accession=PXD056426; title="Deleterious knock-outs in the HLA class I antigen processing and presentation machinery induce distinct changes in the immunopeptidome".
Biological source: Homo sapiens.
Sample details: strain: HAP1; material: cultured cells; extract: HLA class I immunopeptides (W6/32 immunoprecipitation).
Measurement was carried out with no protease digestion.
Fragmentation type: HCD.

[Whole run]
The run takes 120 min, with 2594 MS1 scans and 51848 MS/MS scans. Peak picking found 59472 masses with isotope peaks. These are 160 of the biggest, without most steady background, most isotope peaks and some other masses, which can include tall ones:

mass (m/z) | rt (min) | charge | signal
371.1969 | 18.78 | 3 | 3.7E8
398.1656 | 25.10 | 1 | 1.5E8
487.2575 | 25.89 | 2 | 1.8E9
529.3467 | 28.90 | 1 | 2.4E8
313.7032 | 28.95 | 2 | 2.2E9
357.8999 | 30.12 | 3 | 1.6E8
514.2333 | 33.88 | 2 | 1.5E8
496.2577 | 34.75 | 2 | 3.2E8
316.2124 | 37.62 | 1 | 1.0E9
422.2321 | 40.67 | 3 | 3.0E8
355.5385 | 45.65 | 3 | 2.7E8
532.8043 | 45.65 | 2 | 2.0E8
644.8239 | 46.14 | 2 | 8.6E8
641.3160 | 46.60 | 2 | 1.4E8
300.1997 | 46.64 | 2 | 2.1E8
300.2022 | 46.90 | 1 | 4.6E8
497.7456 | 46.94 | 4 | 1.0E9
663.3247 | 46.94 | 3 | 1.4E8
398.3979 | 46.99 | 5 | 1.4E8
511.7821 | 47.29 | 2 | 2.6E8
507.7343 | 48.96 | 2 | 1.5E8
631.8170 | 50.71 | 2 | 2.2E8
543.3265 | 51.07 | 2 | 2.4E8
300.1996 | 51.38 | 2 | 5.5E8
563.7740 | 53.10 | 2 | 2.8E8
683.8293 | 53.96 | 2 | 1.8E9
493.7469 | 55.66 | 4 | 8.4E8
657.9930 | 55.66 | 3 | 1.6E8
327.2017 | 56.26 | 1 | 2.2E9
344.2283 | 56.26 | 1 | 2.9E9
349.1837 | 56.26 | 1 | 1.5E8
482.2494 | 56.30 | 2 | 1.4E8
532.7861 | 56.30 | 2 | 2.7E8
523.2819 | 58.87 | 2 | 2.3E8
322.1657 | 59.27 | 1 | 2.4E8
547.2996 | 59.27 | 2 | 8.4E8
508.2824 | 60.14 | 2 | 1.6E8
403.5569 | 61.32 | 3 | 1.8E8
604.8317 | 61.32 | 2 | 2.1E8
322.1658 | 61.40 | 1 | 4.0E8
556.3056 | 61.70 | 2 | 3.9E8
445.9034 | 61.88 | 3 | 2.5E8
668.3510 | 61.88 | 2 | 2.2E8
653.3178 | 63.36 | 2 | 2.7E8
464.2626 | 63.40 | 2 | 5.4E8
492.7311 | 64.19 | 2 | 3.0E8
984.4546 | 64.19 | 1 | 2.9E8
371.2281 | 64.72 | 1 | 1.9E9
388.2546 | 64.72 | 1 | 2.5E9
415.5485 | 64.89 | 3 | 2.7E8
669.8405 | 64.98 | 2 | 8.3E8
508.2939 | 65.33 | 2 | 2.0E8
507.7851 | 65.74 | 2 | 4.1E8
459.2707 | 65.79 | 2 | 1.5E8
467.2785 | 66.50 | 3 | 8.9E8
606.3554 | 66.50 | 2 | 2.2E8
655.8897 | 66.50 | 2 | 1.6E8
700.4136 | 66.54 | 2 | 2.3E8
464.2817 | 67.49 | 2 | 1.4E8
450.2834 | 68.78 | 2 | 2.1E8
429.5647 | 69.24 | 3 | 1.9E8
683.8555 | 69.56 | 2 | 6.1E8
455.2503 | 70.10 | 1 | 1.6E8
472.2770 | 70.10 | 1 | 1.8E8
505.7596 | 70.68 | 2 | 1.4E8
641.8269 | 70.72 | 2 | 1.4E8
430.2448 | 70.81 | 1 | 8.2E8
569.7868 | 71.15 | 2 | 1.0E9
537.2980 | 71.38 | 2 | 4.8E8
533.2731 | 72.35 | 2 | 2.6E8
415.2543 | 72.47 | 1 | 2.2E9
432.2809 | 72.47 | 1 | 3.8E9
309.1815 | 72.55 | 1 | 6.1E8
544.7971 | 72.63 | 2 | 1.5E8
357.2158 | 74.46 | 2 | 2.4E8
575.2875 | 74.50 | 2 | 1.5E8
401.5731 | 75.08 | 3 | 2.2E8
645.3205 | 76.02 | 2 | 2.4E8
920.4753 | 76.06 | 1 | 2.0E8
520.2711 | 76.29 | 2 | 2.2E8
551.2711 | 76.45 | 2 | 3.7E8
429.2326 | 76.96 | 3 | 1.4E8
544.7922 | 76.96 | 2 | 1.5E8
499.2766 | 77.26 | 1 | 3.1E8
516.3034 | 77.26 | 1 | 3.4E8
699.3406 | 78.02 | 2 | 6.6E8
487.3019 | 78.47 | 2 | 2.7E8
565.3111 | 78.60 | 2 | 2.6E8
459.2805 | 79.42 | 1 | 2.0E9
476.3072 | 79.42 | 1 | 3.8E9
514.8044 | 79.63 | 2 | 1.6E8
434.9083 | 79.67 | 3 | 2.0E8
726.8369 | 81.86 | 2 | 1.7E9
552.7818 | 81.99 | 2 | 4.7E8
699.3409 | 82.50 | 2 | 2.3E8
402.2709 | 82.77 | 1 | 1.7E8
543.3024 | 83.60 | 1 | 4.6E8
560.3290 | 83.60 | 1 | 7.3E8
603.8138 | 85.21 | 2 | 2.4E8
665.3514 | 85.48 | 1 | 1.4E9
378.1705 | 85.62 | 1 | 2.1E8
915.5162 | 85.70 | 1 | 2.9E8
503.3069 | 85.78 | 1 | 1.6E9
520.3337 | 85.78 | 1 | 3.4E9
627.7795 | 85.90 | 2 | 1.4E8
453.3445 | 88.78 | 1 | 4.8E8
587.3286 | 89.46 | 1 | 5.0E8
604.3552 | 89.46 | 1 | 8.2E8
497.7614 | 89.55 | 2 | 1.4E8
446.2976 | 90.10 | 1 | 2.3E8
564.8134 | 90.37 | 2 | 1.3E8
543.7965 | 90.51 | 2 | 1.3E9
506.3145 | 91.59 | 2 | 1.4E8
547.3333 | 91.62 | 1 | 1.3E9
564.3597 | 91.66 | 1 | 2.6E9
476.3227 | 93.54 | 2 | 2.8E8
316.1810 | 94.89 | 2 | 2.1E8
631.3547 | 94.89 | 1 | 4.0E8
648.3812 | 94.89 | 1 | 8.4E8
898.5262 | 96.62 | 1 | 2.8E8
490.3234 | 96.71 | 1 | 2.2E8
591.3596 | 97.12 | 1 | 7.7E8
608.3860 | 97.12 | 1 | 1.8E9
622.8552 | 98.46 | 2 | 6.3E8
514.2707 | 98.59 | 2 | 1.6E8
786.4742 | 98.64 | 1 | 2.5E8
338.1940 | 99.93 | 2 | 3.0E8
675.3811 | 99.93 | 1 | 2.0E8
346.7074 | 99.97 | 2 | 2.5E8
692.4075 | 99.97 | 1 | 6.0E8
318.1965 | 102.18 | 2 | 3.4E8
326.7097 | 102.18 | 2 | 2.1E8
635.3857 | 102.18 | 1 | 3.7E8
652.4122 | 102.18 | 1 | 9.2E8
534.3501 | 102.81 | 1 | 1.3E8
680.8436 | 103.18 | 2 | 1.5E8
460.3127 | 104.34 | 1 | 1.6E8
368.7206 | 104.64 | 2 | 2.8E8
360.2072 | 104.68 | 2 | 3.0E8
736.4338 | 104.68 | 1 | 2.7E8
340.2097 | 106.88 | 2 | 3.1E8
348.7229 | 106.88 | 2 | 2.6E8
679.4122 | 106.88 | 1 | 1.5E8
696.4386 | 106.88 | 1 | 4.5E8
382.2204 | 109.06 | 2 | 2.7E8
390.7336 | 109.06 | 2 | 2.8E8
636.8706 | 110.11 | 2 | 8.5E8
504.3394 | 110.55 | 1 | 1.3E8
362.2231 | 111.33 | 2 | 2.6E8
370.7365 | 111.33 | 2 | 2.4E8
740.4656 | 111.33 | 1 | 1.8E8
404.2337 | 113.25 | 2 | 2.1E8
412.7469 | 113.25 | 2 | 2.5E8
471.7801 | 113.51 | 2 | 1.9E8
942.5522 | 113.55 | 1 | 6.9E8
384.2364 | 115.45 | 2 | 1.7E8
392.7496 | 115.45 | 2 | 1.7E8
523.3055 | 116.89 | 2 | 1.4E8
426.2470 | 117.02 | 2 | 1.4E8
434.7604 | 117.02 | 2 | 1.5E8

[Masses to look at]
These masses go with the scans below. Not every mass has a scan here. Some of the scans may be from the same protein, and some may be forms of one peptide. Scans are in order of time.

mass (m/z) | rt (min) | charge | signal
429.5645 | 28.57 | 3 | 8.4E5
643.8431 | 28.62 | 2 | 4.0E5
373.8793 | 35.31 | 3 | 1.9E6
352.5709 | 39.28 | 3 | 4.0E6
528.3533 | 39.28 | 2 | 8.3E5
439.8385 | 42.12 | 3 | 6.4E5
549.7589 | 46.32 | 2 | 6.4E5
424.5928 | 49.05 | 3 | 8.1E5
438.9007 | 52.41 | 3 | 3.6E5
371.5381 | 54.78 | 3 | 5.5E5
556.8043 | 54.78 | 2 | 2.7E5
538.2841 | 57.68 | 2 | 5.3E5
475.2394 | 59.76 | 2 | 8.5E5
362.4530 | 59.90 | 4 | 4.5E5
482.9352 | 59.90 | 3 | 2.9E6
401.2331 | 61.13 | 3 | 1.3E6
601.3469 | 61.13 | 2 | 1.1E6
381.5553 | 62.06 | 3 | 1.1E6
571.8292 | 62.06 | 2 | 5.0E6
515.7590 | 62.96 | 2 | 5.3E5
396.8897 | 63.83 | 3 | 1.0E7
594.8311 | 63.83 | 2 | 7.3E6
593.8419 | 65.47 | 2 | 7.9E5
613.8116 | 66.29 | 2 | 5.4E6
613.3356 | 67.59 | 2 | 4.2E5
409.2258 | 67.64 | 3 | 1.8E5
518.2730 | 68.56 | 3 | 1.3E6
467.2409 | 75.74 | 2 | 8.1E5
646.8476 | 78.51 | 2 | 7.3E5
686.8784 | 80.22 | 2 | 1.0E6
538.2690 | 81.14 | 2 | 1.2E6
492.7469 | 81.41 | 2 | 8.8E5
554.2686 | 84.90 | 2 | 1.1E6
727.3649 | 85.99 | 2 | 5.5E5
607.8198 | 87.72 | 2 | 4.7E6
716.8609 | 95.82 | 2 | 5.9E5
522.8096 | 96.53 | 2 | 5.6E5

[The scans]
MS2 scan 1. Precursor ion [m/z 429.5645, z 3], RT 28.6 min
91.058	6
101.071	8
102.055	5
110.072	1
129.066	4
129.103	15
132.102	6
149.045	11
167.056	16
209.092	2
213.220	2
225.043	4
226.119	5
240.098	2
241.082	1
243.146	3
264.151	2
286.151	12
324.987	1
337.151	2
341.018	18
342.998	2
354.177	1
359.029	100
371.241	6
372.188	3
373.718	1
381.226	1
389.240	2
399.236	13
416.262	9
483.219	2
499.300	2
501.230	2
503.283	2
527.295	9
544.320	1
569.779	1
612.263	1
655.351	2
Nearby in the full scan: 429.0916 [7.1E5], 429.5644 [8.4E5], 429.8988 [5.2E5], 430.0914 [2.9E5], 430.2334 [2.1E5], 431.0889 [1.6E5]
Assigned peaks: immonium Q at 101.071; immonium E at 102.055; y1 at 132.102; b4++ at 264.151; b2 at 286.151; int. ENK-H2O at 354.177; a3 at 371.241; int. ENK at 372.188; b3-H2O at 381.226; y3 at 389.240; b3 at 399.236; a4 at 499.300; int. ENKE at 501.230; y4 at 503.283; b4 at 527.295; b9-NH3++ at 569.779; b5 at 655.351
Peptide: RELQQENKEL (near certain)

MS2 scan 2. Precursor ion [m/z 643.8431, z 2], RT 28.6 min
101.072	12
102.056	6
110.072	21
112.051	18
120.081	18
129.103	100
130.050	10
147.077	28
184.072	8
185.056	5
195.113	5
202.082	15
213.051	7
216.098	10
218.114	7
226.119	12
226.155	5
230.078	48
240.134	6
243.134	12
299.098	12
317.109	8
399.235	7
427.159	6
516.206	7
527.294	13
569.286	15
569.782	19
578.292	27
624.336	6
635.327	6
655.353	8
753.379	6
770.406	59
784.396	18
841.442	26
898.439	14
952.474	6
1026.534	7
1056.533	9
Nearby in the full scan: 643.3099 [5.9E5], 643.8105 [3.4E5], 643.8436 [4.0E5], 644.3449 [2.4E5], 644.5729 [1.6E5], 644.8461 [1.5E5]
Same neutral mass as scan 1, at another charge and at about the same time. The peaks in common include scan 1's b3, b4 and b5.
Assigned peaks: immonium Q at 101.072; immonium E at 102.056; y2-H2O at 243.134; b3 at 399.235; b4 at 527.294; b9-H2O++ at 569.286; b9-NH3++ at 569.782; b9++ at 578.292; precursor-NH3++ at 635.327; b5 at 655.353; b6 at 784.396; b7 at 898.439; b8 at 1026.534
Peptide: RELQQENKEL (near certain)

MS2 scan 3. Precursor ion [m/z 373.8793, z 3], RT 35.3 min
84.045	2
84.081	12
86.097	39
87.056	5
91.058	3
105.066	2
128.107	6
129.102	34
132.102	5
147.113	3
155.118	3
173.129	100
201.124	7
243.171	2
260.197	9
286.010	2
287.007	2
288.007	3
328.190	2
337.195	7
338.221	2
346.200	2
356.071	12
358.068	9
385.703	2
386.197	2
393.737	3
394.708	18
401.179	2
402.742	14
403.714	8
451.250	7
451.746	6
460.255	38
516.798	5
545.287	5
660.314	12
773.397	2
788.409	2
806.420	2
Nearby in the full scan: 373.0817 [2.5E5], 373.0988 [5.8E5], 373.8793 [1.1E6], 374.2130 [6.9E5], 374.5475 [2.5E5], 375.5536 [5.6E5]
Assigned peaks: immonium E-H2O at 84.045; immonium K-NH3 at 84.081; immonium L/I at 86.097; y1 at 132.102; a2 at 173.129; b2 at 201.124; y2-NH3 at 243.171; y2 at 260.197; y5++ at 338.221; y6-H2O++ at 393.737; int. DER at 401.179; y6++ at 402.742; y7-H2O++ at 451.250; y7-NH3++ at 451.746; y7++ at 460.255; y8++ at 516.798; int. ERMK at 545.287
Peptide: SIDERMKKL (near certain)

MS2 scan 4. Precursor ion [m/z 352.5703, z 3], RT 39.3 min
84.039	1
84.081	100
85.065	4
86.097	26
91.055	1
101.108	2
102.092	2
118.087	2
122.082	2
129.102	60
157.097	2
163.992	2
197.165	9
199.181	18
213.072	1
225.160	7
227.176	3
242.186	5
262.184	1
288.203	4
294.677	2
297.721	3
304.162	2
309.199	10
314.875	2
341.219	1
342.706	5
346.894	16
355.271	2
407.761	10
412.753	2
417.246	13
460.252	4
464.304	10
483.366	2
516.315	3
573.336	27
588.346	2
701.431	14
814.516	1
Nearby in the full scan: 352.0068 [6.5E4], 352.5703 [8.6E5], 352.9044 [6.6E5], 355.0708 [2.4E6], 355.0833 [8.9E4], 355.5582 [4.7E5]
Assigned peaks: immonium K-NH3 at 84.081; immonium L/I at 86.097; a1 at 101.108; b2-NH3 at 225.160; b2 at 242.186; b5-NH3++ at 262.184; y2 at 288.203; y6-NH3++ at 342.706; precursor-NH3+++ at 346.894; b3 at 355.271; y7++ at 407.761; y3 at 417.246; y8++ at 464.304; b4 at 483.366; y4 at 516.315; y5 at 573.336; y6 at 701.431; y7 at 814.516
Peptide: KLIKGVERL (near certain)

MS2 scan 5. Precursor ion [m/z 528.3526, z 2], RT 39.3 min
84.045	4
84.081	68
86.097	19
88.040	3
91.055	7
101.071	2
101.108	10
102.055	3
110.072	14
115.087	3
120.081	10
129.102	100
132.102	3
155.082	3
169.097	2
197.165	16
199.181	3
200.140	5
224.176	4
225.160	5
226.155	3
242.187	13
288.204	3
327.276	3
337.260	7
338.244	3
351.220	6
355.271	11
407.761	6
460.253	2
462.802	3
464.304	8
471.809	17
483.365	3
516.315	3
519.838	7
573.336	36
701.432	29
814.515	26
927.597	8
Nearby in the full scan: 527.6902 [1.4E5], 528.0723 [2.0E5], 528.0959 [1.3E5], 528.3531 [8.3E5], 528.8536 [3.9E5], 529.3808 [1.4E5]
Same neutral mass as scan 4, in a different charge state and at about the same time. Shared peaks include scan 4's b4, y2, y4, y5, y6, y7, y7++ and y8++.
Assigned peaks: immonium E-H2O at 84.045; immonium K-NH3 at 84.081; immonium L/I at 86.097; a1 at 101.108; immonium E at 102.055; y1 at 132.102; b2-H2O at 224.176; b2-NH3 at 225.160; b2 at 242.187; y2 at 288.204; a3 at 327.276; b3-H2O at 337.260; b3-NH3 at 338.244; y6++ at 351.220; b3 at 355.271; y7++ at 407.761; b8++ at 462.802; y8++ at 464.304; b4 at 483.365; y4 at 516.315; precursor-NH3++ at 519.838; y5 at 573.336; y6 at 701.432; y7 at 814.515; y8 at 927.597
Peptide: KLIKGVERL (near certain)

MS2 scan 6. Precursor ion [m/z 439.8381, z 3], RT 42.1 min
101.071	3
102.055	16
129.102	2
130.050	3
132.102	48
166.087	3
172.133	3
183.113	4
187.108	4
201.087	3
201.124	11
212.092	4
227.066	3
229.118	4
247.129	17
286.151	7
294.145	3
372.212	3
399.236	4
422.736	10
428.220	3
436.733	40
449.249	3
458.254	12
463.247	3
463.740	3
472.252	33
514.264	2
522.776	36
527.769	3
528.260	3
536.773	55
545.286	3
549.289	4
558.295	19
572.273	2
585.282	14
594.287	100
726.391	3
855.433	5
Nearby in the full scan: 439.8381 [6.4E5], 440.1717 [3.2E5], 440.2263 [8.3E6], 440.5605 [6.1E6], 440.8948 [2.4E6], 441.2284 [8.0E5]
Assigned peaks: -
Peptide: unknown

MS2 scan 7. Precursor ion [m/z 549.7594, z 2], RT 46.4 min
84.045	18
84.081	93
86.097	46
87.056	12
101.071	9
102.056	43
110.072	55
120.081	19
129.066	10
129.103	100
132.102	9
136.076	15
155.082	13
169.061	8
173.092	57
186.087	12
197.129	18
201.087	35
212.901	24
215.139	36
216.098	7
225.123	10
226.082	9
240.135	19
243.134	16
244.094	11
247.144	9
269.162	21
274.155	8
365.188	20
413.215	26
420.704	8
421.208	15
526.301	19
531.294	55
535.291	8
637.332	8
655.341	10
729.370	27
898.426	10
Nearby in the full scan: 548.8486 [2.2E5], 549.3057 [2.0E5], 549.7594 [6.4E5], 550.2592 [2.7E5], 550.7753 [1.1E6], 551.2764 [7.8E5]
Assigned peaks: immonium E-H2O at 84.045; immonium L/I at 86.097; immonium N at 87.056; immonium E at 102.056; immonium H at 110.072; y1 at 132.102; a2 at 173.092; b2 at 201.087; y2 at 269.162; y4 at 413.215; y5 at 526.301; y6-H2O at 637.332; y6 at 655.341; y8 at 898.426
Peptide: AENEEIGSHI (near certain)

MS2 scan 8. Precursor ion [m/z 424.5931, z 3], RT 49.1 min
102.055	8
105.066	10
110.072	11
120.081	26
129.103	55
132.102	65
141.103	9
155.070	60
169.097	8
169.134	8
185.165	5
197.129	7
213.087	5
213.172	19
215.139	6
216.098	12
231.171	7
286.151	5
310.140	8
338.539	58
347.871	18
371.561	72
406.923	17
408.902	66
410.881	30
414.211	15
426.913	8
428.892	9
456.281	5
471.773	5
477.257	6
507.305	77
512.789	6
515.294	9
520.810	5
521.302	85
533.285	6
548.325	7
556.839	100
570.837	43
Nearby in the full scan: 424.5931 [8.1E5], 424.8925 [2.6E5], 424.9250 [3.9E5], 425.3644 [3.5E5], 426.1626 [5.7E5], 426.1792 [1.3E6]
Assigned peaks: immonium E at 102.055; immonium F at 120.081; y1 at 132.102; y2 at 231.171; b2 at 286.151; b4 at 414.211; b8++ at 471.773; b9-NH3++ at 512.789; b9++ at 521.302; b10++ at 570.837
Peptide: REAGFKRPVVL (near certain)

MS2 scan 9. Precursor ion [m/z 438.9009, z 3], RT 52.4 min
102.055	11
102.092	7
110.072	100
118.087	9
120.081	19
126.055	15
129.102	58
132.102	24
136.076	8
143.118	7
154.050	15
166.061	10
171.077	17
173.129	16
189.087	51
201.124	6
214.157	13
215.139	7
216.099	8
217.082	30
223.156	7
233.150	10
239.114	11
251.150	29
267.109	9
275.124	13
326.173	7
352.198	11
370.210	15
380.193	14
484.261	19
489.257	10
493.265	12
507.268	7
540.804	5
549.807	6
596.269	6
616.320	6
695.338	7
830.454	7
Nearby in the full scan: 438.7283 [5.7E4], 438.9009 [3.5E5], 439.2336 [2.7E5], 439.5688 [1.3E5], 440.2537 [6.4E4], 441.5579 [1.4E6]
Assigned peaks: immonium E at 102.055; immonium H at 110.072; y1 at 132.102; a2 at 189.087; y2-H2O at 215.139; b2 at 217.082; int. LH-CO at 223.156; y2 at 233.150; int. HT at 239.114; int. LH at 251.150; int. HE at 267.109; int. HH at 275.124; y3-H2O at 352.198; y3 at 370.210; int. ELH at 380.193; y8-H2O++ at 484.261; y4-H2O at 489.257; y8++ at 493.265; y4 at 507.268; y9-H2O++ at 540.804; y9++ at 549.807; b5 at 596.269; b6 at 695.338; y7-H2O at 830.454
Peptide: SELHEVLHHTL (near certain)

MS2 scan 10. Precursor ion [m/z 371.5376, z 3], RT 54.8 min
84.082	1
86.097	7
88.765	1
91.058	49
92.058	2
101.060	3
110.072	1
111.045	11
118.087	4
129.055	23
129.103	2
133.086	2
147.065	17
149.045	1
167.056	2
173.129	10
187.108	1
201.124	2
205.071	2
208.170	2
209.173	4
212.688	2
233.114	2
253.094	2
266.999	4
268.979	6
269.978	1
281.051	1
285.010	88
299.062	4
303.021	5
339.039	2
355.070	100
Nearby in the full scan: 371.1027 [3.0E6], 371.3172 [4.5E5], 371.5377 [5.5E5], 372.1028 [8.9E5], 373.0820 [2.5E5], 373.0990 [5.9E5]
Assigned peaks: immonium K-NH3 at 84.082; immonium L/I at 86.097; immonium H at 110.072; y1 at 118.087; a2 at 173.129; b2 at 201.124; y2 at 233.114
Peptide: SLDHSKLVDV (very likely)

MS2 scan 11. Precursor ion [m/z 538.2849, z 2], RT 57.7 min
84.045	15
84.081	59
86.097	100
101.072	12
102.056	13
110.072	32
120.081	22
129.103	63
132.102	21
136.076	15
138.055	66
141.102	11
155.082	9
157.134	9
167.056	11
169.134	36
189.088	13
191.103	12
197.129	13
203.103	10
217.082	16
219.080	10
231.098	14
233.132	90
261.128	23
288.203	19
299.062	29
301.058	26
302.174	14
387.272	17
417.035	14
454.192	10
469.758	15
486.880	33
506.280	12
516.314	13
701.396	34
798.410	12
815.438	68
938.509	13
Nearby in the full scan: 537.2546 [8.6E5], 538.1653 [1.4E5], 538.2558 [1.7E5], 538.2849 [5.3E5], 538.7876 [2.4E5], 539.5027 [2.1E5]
Assigned peaks: immonium E-H2O at 84.045; immonium L/I at 86.097; immonium Q at 101.072; immonium E at 102.056; y1 at 132.102; b2-CH4SO at 197.129; a2 at 233.132; b2 at 261.128; y2 at 288.203; y3 at 387.272; precursor-CH4SO++ at 506.280; y4 at 516.314; y6 at 701.396; y7-NH3 at 798.410; y7 at 815.438
Peptide: M[+15.9949]LNGQEVRL (near certain)

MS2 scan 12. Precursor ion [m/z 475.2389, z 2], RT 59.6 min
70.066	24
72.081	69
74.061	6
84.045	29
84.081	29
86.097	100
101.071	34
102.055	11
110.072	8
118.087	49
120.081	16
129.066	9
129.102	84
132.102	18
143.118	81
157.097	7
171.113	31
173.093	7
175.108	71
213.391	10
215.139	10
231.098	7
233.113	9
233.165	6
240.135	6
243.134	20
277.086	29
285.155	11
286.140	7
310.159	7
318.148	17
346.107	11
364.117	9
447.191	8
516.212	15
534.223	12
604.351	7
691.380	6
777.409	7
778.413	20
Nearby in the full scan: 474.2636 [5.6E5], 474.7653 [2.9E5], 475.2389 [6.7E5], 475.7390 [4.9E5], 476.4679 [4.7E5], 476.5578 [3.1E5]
Assigned peaks: immonium V at 72.081; immonium E-H2O at 84.045; immonium L/I at 86.097; immonium Q at 101.071; immonium E at 102.055; y1 at 118.087; a2 at 143.118; y2-H2O at 157.097; b2 at 171.113; y2 at 175.108; int. M[+15.9949]E at 277.086; y3-H2O at 285.155; y3-NH3 at 286.140; b3 at 318.148; int. M[+15.9949]ES-H2O at 346.107; int. M[+15.9949]ES at 364.117; b4 at 447.191; b5-H2O at 516.212; b5 at 534.223
Peptide: AVM[+15.9949]ESIQGV (near certain)

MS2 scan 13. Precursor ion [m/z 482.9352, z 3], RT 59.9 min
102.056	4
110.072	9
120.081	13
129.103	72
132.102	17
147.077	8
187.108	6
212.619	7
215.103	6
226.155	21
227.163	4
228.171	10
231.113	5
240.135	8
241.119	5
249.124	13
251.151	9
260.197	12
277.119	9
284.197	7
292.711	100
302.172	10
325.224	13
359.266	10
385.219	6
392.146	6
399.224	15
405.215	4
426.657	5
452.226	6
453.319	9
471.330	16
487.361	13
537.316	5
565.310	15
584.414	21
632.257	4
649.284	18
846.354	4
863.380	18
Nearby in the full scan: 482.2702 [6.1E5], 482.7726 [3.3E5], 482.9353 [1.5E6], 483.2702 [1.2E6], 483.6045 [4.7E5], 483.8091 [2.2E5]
Assigned peaks: immonium E at 102.056; immonium F at 120.081; y1 at 132.102; int. DV-CO at 187.108; int. DV at 215.103; int. PK at 226.155; int. KV at 228.171; b2-H2O at 240.135; b2-NH3 at 241.119; int. EF-CO at 249.124; y2 at 260.197; int. EF at 277.119; y5-NH3++ at 284.197; y5++ at 292.711; int. PKV at 325.224; y3 at 359.266; int. FED at 392.146; b3 at 405.215; int. PKVK at 453.319; y4 at 487.361; y5 at 584.414; b5-NH3 at 632.257; b5 at 649.284; b7-NH3 at 846.354; b7 at 863.380
Peptide: KEFEDVDPKVKL (near certain)

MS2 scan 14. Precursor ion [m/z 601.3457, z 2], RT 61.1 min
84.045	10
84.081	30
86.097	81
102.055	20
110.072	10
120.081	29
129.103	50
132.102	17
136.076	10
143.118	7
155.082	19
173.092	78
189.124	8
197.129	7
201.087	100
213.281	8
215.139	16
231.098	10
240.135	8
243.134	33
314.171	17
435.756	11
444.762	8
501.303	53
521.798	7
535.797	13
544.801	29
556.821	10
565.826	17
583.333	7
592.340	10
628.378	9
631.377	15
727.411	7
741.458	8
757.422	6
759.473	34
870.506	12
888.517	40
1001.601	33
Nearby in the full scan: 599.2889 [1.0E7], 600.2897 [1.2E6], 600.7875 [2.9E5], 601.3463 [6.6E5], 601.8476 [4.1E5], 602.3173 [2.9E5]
Assigned peaks: immonium E-H2O at 84.045; immonium K-NH3 at 84.081; immonium L/I at 86.097; immonium E at 102.055; y1 at 132.102; a2 at 173.092; int. LT-H2O at 197.129; b2 at 201.087; int. LT at 215.139; int. TE at 231.098; y2-H2O at 243.134; b3 at 314.171; y7-H2O++ at 435.756; y7++ at 444.762; y8++ at 501.303; b9++ at 535.797; y9-H2O++ at 556.821; y9++ at 565.826; precursor-H2O++ at 592.340; y5 at 631.377; b6 at 727.411; y6-H2O at 741.458; y6 at 759.473; y7-H2O at 870.506; y7 at 888.517; y8 at 1001.601
Peptide: AELEKRLTEL (near certain)

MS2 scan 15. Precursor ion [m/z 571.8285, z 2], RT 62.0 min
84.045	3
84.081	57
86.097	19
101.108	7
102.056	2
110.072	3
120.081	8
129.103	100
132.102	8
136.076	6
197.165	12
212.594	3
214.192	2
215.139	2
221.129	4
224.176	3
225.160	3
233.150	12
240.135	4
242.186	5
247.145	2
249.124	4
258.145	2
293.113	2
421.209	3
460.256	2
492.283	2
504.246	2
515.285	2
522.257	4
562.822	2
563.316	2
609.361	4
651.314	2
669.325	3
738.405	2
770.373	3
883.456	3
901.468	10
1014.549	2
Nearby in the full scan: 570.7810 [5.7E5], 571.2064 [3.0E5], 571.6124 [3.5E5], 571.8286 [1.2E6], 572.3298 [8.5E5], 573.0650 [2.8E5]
Assigned peaks: immonium E-H2O at 84.045; immonium K-NH3 at 84.081; immonium L/I at 86.097; a1 at 101.108; immonium E at 102.056; immonium F at 120.081; y1 at 132.102; immonium Y at 136.076; a2 at 214.192; y2-H2O at 215.139; b2-H2O at 224.176; b2-NH3 at 225.160; y2 at 233.150; b2 at 242.186; int. YEK at 421.209; int. YEKT at 522.257; precursor-H2O++ at 562.822; precursor-NH3++ at 563.316; y5 at 609.361; y6 at 738.405; y7-H2O at 883.456; y7 at 901.468; y8 at 1014.549
Peptide: KIYEKTFTL (near certain)

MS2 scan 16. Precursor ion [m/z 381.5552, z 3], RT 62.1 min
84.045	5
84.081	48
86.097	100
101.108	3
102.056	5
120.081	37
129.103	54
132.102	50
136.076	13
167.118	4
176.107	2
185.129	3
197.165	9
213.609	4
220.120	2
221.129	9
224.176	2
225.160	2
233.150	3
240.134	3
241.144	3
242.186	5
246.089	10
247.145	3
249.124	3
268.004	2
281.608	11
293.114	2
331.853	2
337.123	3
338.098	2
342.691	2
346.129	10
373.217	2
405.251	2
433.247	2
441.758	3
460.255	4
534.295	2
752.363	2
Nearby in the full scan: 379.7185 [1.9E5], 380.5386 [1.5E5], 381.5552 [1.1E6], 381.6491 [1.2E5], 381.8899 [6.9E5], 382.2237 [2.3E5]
The same neutral mass as scan 15, at another charge and at about the same time. The peaks in common include scan 15's b2, y1 and y2.
Assigned peaks: immonium E-H2O at 84.045; immonium K-NH3 at 84.081; immonium L/I at 86.097; a1 at 101.108; immonium E at 102.056; immonium F at 120.081; y1 at 132.102; immonium Y at 136.076; int. TF-CO at 221.129; b2-H2O at 224.176; b2-NH3 at 225.160; y2 at 233.150; b2 at 242.186; int. TF at 249.124; int. YE at 293.114; b6-H2O++ at 373.217; b3 at 405.251; b4 at 534.295
Peptide: KIYEKTFTL (near certain)

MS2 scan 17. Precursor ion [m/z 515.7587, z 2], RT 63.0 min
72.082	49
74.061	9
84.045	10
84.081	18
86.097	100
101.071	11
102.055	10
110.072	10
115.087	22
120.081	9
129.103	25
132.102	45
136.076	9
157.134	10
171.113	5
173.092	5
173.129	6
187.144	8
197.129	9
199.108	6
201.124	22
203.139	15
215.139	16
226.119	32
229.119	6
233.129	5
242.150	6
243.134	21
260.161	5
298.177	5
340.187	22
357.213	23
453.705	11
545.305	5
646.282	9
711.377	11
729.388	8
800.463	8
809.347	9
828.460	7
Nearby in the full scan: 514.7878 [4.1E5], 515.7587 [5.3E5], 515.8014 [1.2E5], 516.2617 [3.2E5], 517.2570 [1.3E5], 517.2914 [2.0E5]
Assigned peaks: immonium T at 74.061; immonium E-H2O at 84.045; immonium L/I at 86.097; immonium Q at 101.071; immonium E at 102.055; y1 at 132.102; a2 at 215.139; y2-H2O at 242.150; b2 at 243.134; y2 at 260.161; y3-NH3 at 340.187; y3 at 357.213
Peptide: LEENSTPQL (near certain)

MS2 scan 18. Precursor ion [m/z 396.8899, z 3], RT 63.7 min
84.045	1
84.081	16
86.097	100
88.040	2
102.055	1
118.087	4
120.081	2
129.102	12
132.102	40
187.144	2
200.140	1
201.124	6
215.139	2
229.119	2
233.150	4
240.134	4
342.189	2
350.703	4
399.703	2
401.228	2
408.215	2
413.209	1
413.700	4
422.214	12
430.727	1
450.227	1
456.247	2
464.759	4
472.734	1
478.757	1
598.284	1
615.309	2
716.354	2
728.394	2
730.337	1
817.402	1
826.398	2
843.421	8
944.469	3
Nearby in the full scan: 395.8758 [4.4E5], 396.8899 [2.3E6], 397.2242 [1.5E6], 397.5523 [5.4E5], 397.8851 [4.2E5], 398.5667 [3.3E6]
Assigned peaks: immonium E-H2O at 84.045; immonium K-NH3 at 84.081; immonium L/I at 86.097; immonium D at 88.040; immonium E at 102.055; y1 at 132.102; int. ID-CO at 201.124; y2-H2O at 215.139; int. ID at 229.119; y2 at 233.150; b2-H2O at 240.134; b7-H2O++ at 413.209; b7-NH3++ at 413.700; b7++ at 422.214; int. NIDI at 456.247; b8++ at 478.757; b5-NH3 at 598.284; b5 at 615.309; b6 at 728.394; b7-NH3 at 826.398; b7 at 843.421
Peptide: KEKDNIDITL (near certain)

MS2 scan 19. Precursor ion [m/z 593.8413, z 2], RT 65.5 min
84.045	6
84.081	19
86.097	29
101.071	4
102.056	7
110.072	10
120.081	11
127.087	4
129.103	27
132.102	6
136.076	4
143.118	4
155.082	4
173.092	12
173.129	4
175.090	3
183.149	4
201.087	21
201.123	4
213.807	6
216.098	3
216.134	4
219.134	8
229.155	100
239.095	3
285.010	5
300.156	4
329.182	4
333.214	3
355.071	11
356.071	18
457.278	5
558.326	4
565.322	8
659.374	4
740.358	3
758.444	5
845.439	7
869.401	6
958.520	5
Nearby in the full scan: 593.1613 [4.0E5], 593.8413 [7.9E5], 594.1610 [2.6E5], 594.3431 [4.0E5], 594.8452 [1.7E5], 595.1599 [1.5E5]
Assigned peaks: immonium E-H2O at 84.045; immonium K-NH3 at 84.081; immonium L/I at 86.097; immonium Q at 101.071; immonium E at 102.056; y1 at 132.102; a2 at 173.092; int. VT-CO at 173.129; b2 at 201.087; int. VT at 201.123; int. SQ at 216.098; int. KS at 216.134; y2 at 229.155; b3 at 300.156; int. SQI at 329.182; int. KSQI at 457.278; b8 at 845.439; b9 at 958.520
Peptide: AEVTTKSQIPL (near certain)

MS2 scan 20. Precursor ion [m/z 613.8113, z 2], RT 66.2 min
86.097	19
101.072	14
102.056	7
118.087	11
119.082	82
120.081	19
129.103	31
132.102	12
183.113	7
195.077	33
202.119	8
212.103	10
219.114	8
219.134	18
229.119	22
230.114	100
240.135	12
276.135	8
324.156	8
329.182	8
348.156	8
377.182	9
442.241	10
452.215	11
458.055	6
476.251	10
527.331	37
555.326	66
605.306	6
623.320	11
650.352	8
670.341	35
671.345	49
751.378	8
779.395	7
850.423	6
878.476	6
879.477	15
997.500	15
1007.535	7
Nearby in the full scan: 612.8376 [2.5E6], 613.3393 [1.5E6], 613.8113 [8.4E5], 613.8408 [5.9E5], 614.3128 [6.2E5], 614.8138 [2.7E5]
Assigned peaks: immonium Q at 101.072; immonium E at 102.056; y1 at 118.087; immonium F at 120.081; a2 at 202.119; b2-H2O at 212.103; y2-H2O at 229.119; b2 at 230.114; int. AEK at 329.182; int. FAE at 348.156; b3 at 377.182; int. FAEK at 476.251; y5 at 650.352; y6 at 779.395; y7 at 850.423; y8 at 997.500
Peptide: TQFAEKFQEV (near certain)
Probably co-isolated: REVGIPPEQSL, 2+, precursor 612.83. Ions: y1 at 132.102; y2 at 219.134; b4 at 442.241; b5 at 555.326; y6 at 670.341; b8 at 878.476

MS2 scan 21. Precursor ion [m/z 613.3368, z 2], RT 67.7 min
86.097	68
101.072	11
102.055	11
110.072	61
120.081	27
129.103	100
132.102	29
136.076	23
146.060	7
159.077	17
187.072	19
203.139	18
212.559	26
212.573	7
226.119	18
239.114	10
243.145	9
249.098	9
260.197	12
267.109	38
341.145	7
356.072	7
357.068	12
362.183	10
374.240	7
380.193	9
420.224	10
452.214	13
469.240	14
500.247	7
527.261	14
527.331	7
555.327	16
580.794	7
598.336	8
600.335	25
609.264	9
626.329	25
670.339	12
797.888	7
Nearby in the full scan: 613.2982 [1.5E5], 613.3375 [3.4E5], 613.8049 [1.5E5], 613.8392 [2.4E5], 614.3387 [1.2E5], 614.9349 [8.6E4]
Assigned peaks: immonium L/I at 86.097; immonium E at 102.055; immonium H at 110.072; immonium F at 120.081; y1 at 132.102; a2 at 239.114; int. NK at 243.145; b2-H2O at 249.098; y2 at 260.197; b2 at 267.109; int. PEN at 341.145; b3-H2O at 362.183; y3 at 374.240; b3 at 380.193; int. PENK at 469.240; b4 at 527.261; a5 at 598.336; y5 at 600.335; b5 at 626.329
Peptide: HELFVPENKL (near certain)

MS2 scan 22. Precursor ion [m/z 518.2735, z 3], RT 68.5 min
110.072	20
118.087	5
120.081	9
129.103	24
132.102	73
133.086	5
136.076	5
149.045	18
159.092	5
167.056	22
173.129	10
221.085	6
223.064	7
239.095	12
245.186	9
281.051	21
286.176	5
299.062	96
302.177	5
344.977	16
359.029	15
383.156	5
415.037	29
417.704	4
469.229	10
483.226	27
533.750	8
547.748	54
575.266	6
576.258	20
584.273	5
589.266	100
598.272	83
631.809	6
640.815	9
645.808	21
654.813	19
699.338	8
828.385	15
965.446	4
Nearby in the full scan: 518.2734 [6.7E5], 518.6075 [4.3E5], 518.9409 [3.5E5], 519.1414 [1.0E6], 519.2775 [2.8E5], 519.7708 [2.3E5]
Assigned peaks: immonium H at 110.072; y1 at 132.102; y2 at 245.186; b8++ at 483.226; b9++ at 547.748; b10-H2O++ at 589.266; b10++ at 598.272; b11-H2O++ at 645.808; b11++ at 654.813; b6 at 699.338; b7 at 828.385; b8 at 965.446
Peptide: REQGVEEHETLLL (near certain)

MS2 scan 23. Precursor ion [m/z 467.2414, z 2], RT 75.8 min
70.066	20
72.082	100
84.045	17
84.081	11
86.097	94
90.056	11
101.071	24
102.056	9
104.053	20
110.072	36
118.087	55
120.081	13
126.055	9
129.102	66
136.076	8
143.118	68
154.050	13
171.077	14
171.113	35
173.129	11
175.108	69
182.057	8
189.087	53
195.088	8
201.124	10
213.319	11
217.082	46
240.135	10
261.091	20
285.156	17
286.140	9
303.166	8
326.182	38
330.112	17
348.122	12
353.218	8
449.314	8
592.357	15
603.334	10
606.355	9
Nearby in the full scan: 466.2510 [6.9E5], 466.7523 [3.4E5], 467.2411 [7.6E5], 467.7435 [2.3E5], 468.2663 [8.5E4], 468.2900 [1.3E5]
Against scan 12, the neutral mass is about 16.00 Da lighter. The peaks in common include scan 12's b2, y1 and y2.
Assigned peaks: immonium V at 72.082; immonium E-H2O at 84.045; immonium L/I at 86.097; immonium Q at 101.071; immonium E at 102.056; immonium M at 104.053; y1 at 118.087; a2 at 143.118; b2 at 171.113; int. SI-CO at 173.129; y2 at 175.108; int. ES-CO at 189.087; int. SI at 201.124; int. ES at 217.082; int. ME at 261.091; y3-H2O at 285.156; y3-NH3 at 286.140; y3 at 303.166; int. MES-H2O at 330.112; int. MES at 348.122
Peptide: AVMESIQGV (very likely)

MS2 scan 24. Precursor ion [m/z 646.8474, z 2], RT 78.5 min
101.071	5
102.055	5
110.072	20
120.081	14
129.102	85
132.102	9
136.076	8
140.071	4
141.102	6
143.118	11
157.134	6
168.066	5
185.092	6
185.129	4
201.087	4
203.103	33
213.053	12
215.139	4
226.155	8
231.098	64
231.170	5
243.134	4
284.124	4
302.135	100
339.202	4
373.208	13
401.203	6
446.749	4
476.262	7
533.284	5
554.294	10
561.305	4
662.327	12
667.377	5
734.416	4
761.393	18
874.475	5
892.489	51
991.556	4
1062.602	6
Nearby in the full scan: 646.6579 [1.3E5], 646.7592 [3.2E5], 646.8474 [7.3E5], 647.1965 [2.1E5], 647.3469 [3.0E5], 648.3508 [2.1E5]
Assigned peaks: immonium Q at 101.071; immonium E at 102.055; immonium H at 110.072; y1 at 132.102; int. EA at 201.087; a2 at 203.103; b2 at 231.098; y2 at 231.170; b3-H2O at 284.124; b3 at 302.135; int. PQL at 339.202; a4 at 373.208; b4 at 401.203; y8++ at 446.749; int. PQLH at 476.262; int. PQLHG at 533.284; y5 at 554.294; int. PQLHGE at 662.327; y6 at 667.377; y8-H2O at 874.475; y8 at 892.489; y9 at 991.556; y10 at 1062.602
Peptide: TEAVPQLHGEVL (near certain)

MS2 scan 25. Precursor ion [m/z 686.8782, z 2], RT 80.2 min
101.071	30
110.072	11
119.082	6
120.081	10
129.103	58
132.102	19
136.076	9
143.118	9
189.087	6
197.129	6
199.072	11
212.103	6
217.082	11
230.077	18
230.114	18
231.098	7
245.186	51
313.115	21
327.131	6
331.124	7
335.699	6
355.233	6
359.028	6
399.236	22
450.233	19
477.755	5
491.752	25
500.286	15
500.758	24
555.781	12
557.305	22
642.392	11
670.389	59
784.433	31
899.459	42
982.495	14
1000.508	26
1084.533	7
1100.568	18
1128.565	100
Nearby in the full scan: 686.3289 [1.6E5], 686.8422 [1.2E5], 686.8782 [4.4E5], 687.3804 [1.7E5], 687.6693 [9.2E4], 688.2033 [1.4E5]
Assigned peaks: immonium Q at 101.071; y1 at 132.102; int. DT-CO at 189.087; int. DT-H2O at 199.072; int. TQ-H2O at 212.103; int. DT at 217.082; int. ND at 230.077; int. TQ at 230.114; y2 at 245.186; int. NDT-H2O at 313.115; int. NDT at 331.124; b6++ at 335.699; y3-H2O at 355.233; b3 at 399.236; b8++ at 450.233; b9-H2O++ at 491.752; b4 at 500.286; b9++ at 500.758; b10-H2O++ at 555.781; b5 at 557.305; a6 at 642.392; b6 at 670.389; b7 at 784.433; b8 at 899.459; b9-H2O at 982.495; b9 at 1000.508; a10 at 1100.568; b10 at 1128.565
Peptide: REITGINDTQIL (near certain)

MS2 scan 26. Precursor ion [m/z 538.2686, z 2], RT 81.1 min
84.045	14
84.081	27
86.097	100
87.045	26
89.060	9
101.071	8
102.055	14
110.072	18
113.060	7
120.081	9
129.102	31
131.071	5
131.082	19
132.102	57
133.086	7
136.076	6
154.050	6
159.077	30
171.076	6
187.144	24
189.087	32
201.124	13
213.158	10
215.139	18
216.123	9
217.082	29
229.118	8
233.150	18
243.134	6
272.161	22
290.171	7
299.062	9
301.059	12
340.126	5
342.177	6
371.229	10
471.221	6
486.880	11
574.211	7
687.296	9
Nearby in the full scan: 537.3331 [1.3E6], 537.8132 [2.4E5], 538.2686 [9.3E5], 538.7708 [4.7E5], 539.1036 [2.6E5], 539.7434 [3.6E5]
Assigned peaks: immonium E-H2O at 84.045; immonium L/I at 86.097; immonium E at 102.055; int. GT-CO at 131.082; y1 at 132.102; int. GT at 159.077; a2 at 189.087; int. LV at 213.158; y2-H2O at 215.139; b2 at 217.082; y2 at 233.150; y3-H2O at 272.161; y3 at 290.171; int. NNL at 342.177; y4-H2O at 371.229; int. ENNL at 471.221; b5 at 574.211; b6 at 687.296
Peptide: SEENNLVGTL (near certain)

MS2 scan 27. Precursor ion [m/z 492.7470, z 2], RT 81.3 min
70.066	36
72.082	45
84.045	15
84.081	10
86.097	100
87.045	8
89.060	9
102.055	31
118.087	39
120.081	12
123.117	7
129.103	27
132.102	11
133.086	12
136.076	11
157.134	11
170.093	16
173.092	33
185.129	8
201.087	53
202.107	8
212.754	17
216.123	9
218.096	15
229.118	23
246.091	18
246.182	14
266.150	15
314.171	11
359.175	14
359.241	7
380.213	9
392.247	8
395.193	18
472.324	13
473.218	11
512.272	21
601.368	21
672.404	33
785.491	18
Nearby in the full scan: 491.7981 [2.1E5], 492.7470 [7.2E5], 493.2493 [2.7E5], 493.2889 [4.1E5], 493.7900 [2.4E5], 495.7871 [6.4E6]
Assigned peaks: immonium P at 70.066; immonium V at 72.082; immonium E-H2O at 84.045; immonium L/I at 86.097; immonium E at 102.055; y1 at 118.087; int. AE-CO at 173.092; int. AE at 201.087; a2 at 218.096; y2-H2O at 229.118; b2 at 246.091; int. PPA at 266.150; b3 at 359.175; int. PPAE at 395.193; b4 at 473.218; y5 at 512.272
Peptide: NMLNPPAEV (very likely)

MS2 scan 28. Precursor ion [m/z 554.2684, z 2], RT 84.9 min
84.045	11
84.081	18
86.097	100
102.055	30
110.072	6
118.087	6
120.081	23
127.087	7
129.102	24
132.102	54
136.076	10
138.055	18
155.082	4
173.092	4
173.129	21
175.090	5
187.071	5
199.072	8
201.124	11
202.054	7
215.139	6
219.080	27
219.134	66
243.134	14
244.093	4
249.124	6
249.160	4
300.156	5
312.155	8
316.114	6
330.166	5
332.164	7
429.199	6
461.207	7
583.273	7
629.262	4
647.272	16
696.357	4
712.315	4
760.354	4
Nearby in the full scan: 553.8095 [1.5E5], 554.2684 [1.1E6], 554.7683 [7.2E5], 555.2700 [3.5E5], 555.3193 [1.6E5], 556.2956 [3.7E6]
Assigned peaks: immonium E-H2O at 84.045; immonium L/I at 86.097; immonium E at 102.055; y1 at 132.102; b2-CH4SO at 155.082; int. EG at 187.071; y2-H2O at 201.124; int. IE-CO at 215.139; b2 at 219.080; y2 at 219.134; int. IE at 243.134; int. IEG at 300.156; int. EGE at 316.114; y3-H2O at 330.166; b3 at 332.164; int. IEGE at 429.199; b4 at 461.207; b6-CH4SO at 583.273; b6-H2O at 629.262; b6 at 647.272; b7-CH4SO at 696.357; b7 at 760.354
Peptide: AM[+15.9949]IEGEIESL (near certain)

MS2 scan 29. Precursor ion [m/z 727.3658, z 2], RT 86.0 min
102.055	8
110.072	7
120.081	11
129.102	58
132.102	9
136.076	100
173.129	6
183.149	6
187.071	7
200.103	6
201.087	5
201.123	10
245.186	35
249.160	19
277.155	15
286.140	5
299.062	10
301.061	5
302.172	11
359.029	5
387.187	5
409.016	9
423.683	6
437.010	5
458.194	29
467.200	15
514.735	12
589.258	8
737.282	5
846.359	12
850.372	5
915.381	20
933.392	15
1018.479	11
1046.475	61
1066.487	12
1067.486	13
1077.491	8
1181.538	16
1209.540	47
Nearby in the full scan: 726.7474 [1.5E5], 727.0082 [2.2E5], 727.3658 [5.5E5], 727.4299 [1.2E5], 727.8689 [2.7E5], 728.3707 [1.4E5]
Assigned peaks: immonium E at 102.055; y1 at 132.102; immonium Y at 136.076; int. SL-CO at 173.129; int. SL at 201.123; y2 at 245.186; int. LY-CO at 249.160; int. LY at 277.155; b7++ at 423.683; b8-H2O++ at 458.194; b8++ at 467.200; b9-H2O++ at 514.735; b5 at 589.258; b7 at 846.359; b8-H2O at 915.381; b8 at 933.392; a9 at 1018.479; b9 at 1046.475; a10 at 1181.538; b10 at 1209.540
Peptide: RESSEQESLYLL (near certain)

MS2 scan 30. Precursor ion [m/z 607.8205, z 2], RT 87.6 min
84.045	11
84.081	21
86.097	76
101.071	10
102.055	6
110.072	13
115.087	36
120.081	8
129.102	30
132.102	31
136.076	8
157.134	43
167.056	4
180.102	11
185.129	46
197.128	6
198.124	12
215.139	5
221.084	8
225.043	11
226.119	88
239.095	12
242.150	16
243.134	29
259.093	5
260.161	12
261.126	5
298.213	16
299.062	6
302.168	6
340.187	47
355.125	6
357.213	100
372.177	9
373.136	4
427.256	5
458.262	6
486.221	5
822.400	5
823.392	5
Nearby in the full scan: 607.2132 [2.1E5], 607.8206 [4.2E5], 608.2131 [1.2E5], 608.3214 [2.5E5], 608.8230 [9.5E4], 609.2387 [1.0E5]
Compared with scan 17, the neutral mass is about 184.12 Da heavier. Recurring here: that scan's y1, y2 and y3. Moved by the same mass: that scan's b2 to 427.256 (b4 here).
Assigned peaks: immonium E-H2O at 84.045; immonium L/I at 86.097; immonium Q at 101.071; immonium E at 102.055; y1 at 132.102; a2 at 157.134; b2 at 185.129; int. PQ-CO at 198.124; int. PQ at 226.119; y2-H2O at 242.150; y2-NH3 at 243.134; int. EE at 259.093; y2 at 260.161; b3 at 298.213; y3-NH3 at 340.187; int. EEN-H2O at 355.125; y3 at 357.213; int. LEE at 372.177; int. EEN at 373.136; b4 at 427.256; y4 at 458.262; int. LEEN at 486.221
Peptide: ALLEENSTPQL (near certain)

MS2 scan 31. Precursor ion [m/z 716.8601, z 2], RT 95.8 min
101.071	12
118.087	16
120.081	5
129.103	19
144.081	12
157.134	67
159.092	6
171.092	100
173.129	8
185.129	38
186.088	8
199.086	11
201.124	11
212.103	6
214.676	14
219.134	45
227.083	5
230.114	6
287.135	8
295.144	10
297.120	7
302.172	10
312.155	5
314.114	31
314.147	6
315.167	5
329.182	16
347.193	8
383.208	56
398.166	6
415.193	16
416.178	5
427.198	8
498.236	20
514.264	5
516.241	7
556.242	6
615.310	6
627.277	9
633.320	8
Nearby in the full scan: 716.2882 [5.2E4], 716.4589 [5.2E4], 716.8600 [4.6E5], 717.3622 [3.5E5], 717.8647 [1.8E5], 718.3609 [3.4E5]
Assigned peaks: -
Peptide: unknown

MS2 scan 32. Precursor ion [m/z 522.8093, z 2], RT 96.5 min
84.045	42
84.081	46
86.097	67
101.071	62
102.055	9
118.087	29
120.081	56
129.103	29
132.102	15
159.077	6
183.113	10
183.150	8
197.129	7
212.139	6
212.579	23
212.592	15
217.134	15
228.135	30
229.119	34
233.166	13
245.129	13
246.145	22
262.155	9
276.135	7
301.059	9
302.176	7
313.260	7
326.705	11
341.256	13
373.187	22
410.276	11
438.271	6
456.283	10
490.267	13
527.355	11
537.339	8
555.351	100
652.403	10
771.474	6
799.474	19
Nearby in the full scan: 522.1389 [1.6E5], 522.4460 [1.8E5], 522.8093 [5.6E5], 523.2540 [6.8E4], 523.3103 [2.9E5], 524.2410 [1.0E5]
Assigned peaks: immonium Q-NH3 at 84.045; immonium K-NH3 at 84.081; immonium L/I at 86.097; immonium Q at 101.071; y1 at 118.087; immonium F at 120.081; int. VP at 197.129; int. PF-CO at 217.134; y2-H2O at 228.135; y2-NH3 at 229.119; int. PF at 245.129; y2 at 246.145; int. FQ at 276.135; a3 at 313.260; b6++ at 326.705; b3 at 341.256; int. PFQ at 373.187; b4-H2O at 438.271; b4 at 456.283; y4 at 490.267; a5 at 527.355; b5-H2O at 537.339; b5 at 555.351; b6 at 652.403; a7 at 771.474; b7 at 799.474
Peptide: KLVDVPFQV (near certain)

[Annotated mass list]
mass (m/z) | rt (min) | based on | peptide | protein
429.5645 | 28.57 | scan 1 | RELQQENKEL | FGFR1OP2
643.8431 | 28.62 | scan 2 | RELQQENKEL | FGFR1OP2
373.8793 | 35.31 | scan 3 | SIDERMKKL | DCTN2
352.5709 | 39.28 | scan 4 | KLIKGVERL | TNKS (or a close relative)
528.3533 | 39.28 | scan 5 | KLIKGVERL | TNKS (or a close relative)
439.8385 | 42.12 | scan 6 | not assigned | -
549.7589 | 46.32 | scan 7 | AENEEIGSHI | TLN1
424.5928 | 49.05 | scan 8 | REAGFKRPVVL | TJP2
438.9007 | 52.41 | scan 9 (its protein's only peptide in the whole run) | SELHEVLHHTL | EIF2AK4 (rests on one peptide)
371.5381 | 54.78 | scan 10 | SLDHSKLVDV | APBB1
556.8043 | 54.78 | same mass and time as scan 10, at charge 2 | SLDHSKLVDV | APBB1
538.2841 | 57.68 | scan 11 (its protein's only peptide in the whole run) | M[+15.9949]LNGQEVRL | SNTB2 (rests on one peptide)
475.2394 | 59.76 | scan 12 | AVM[+15.9949]ESIQGV | USP28
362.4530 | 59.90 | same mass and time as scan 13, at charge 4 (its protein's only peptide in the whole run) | KEFEDVDPKVKL | TAF3 (rests on one peptide)
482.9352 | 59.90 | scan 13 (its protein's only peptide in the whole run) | KEFEDVDPKVKL | TAF3 (rests on one peptide)
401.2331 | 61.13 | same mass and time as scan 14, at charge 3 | AELEKRLTEL | DCTN2
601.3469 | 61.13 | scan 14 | AELEKRLTEL | DCTN2
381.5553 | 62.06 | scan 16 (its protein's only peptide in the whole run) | KIYEKTFTL | ZNF567 (rests on one peptide)
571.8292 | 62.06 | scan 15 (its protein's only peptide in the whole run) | KIYEKTFTL | ZNF567 (rests on one peptide)
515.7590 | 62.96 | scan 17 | LEENSTPQL | HDAC10
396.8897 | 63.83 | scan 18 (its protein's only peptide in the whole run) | KEKDNIDITL | ARL8A (or a close relative) (rests on one peptide)
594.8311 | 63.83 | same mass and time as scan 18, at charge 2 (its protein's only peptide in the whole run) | KEKDNIDITL | ARL8A (or a close relative) (rests on one peptide)
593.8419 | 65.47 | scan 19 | AEVTTKSQIPL | XRCC5
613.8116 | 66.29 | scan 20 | TQFAEKFQEV | HOMER3
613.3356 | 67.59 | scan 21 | HELFVPENKL | PAPSS2
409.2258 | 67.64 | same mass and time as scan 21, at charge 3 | HELFVPENKL | PAPSS2
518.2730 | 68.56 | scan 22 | REQGVEEHETLLL | TLN1
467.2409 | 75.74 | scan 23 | AVMESIQGV | USP28
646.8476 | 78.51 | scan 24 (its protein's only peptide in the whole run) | TEAVPQLHGEVL | PARS2 (rests on one peptide)
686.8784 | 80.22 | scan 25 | REITGINDTQIL | USP25
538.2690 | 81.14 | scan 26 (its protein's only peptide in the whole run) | SEENNLVGTL | TSR1 (rests on one peptide)
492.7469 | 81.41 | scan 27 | NMLNPPAEV | XRCC5
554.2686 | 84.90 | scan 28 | AM[+15.9949]IEGEIESL | USP25
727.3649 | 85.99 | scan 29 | RESSEQESLYLL | GIN1
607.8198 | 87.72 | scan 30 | ALLEENSTPQL | HDAC10
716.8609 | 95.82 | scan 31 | not assigned | -
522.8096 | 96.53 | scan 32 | KLVDVPFQV | APBB1

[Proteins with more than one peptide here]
- Scans 3 and 14: 2 peptides of Dynactin subunit 2 (DCTN2, Q13561). These scans cover residues 225-234 and 391-399 of its 401 residues.
- Scans 7 and 22: 2 peptides of Talin-1 (TLN1, Q9Y490). These scans cover residues 181-193 and 1907-1916 of its 2541 residues.
- Scans 10 and 32: 2 peptides of Amyloid beta precursor protein binding family B member 1 (APBB1, O00213). These scans cover residues 517-530 of its 710 residues.
- Scans 17 and 30: 2 peptides of Polyamine deacetylase HDAC10 (HDAC10, Q969S8). These scans cover residues 607-617 of its 669 residues.
- Scans 19 and 27: 2 peptides of X-ray repair cross-complementing protein 5 (XRCC5, P13010). These scans cover residues 514-530 of its 732 residues.
- Scans 25 and 28: 2 peptides of Ubiquitin carboxyl-terminal hydrolase 25 (USP25, Q9UHP3). These scans cover residues 25-36 and 340-349 of its 1055 residues.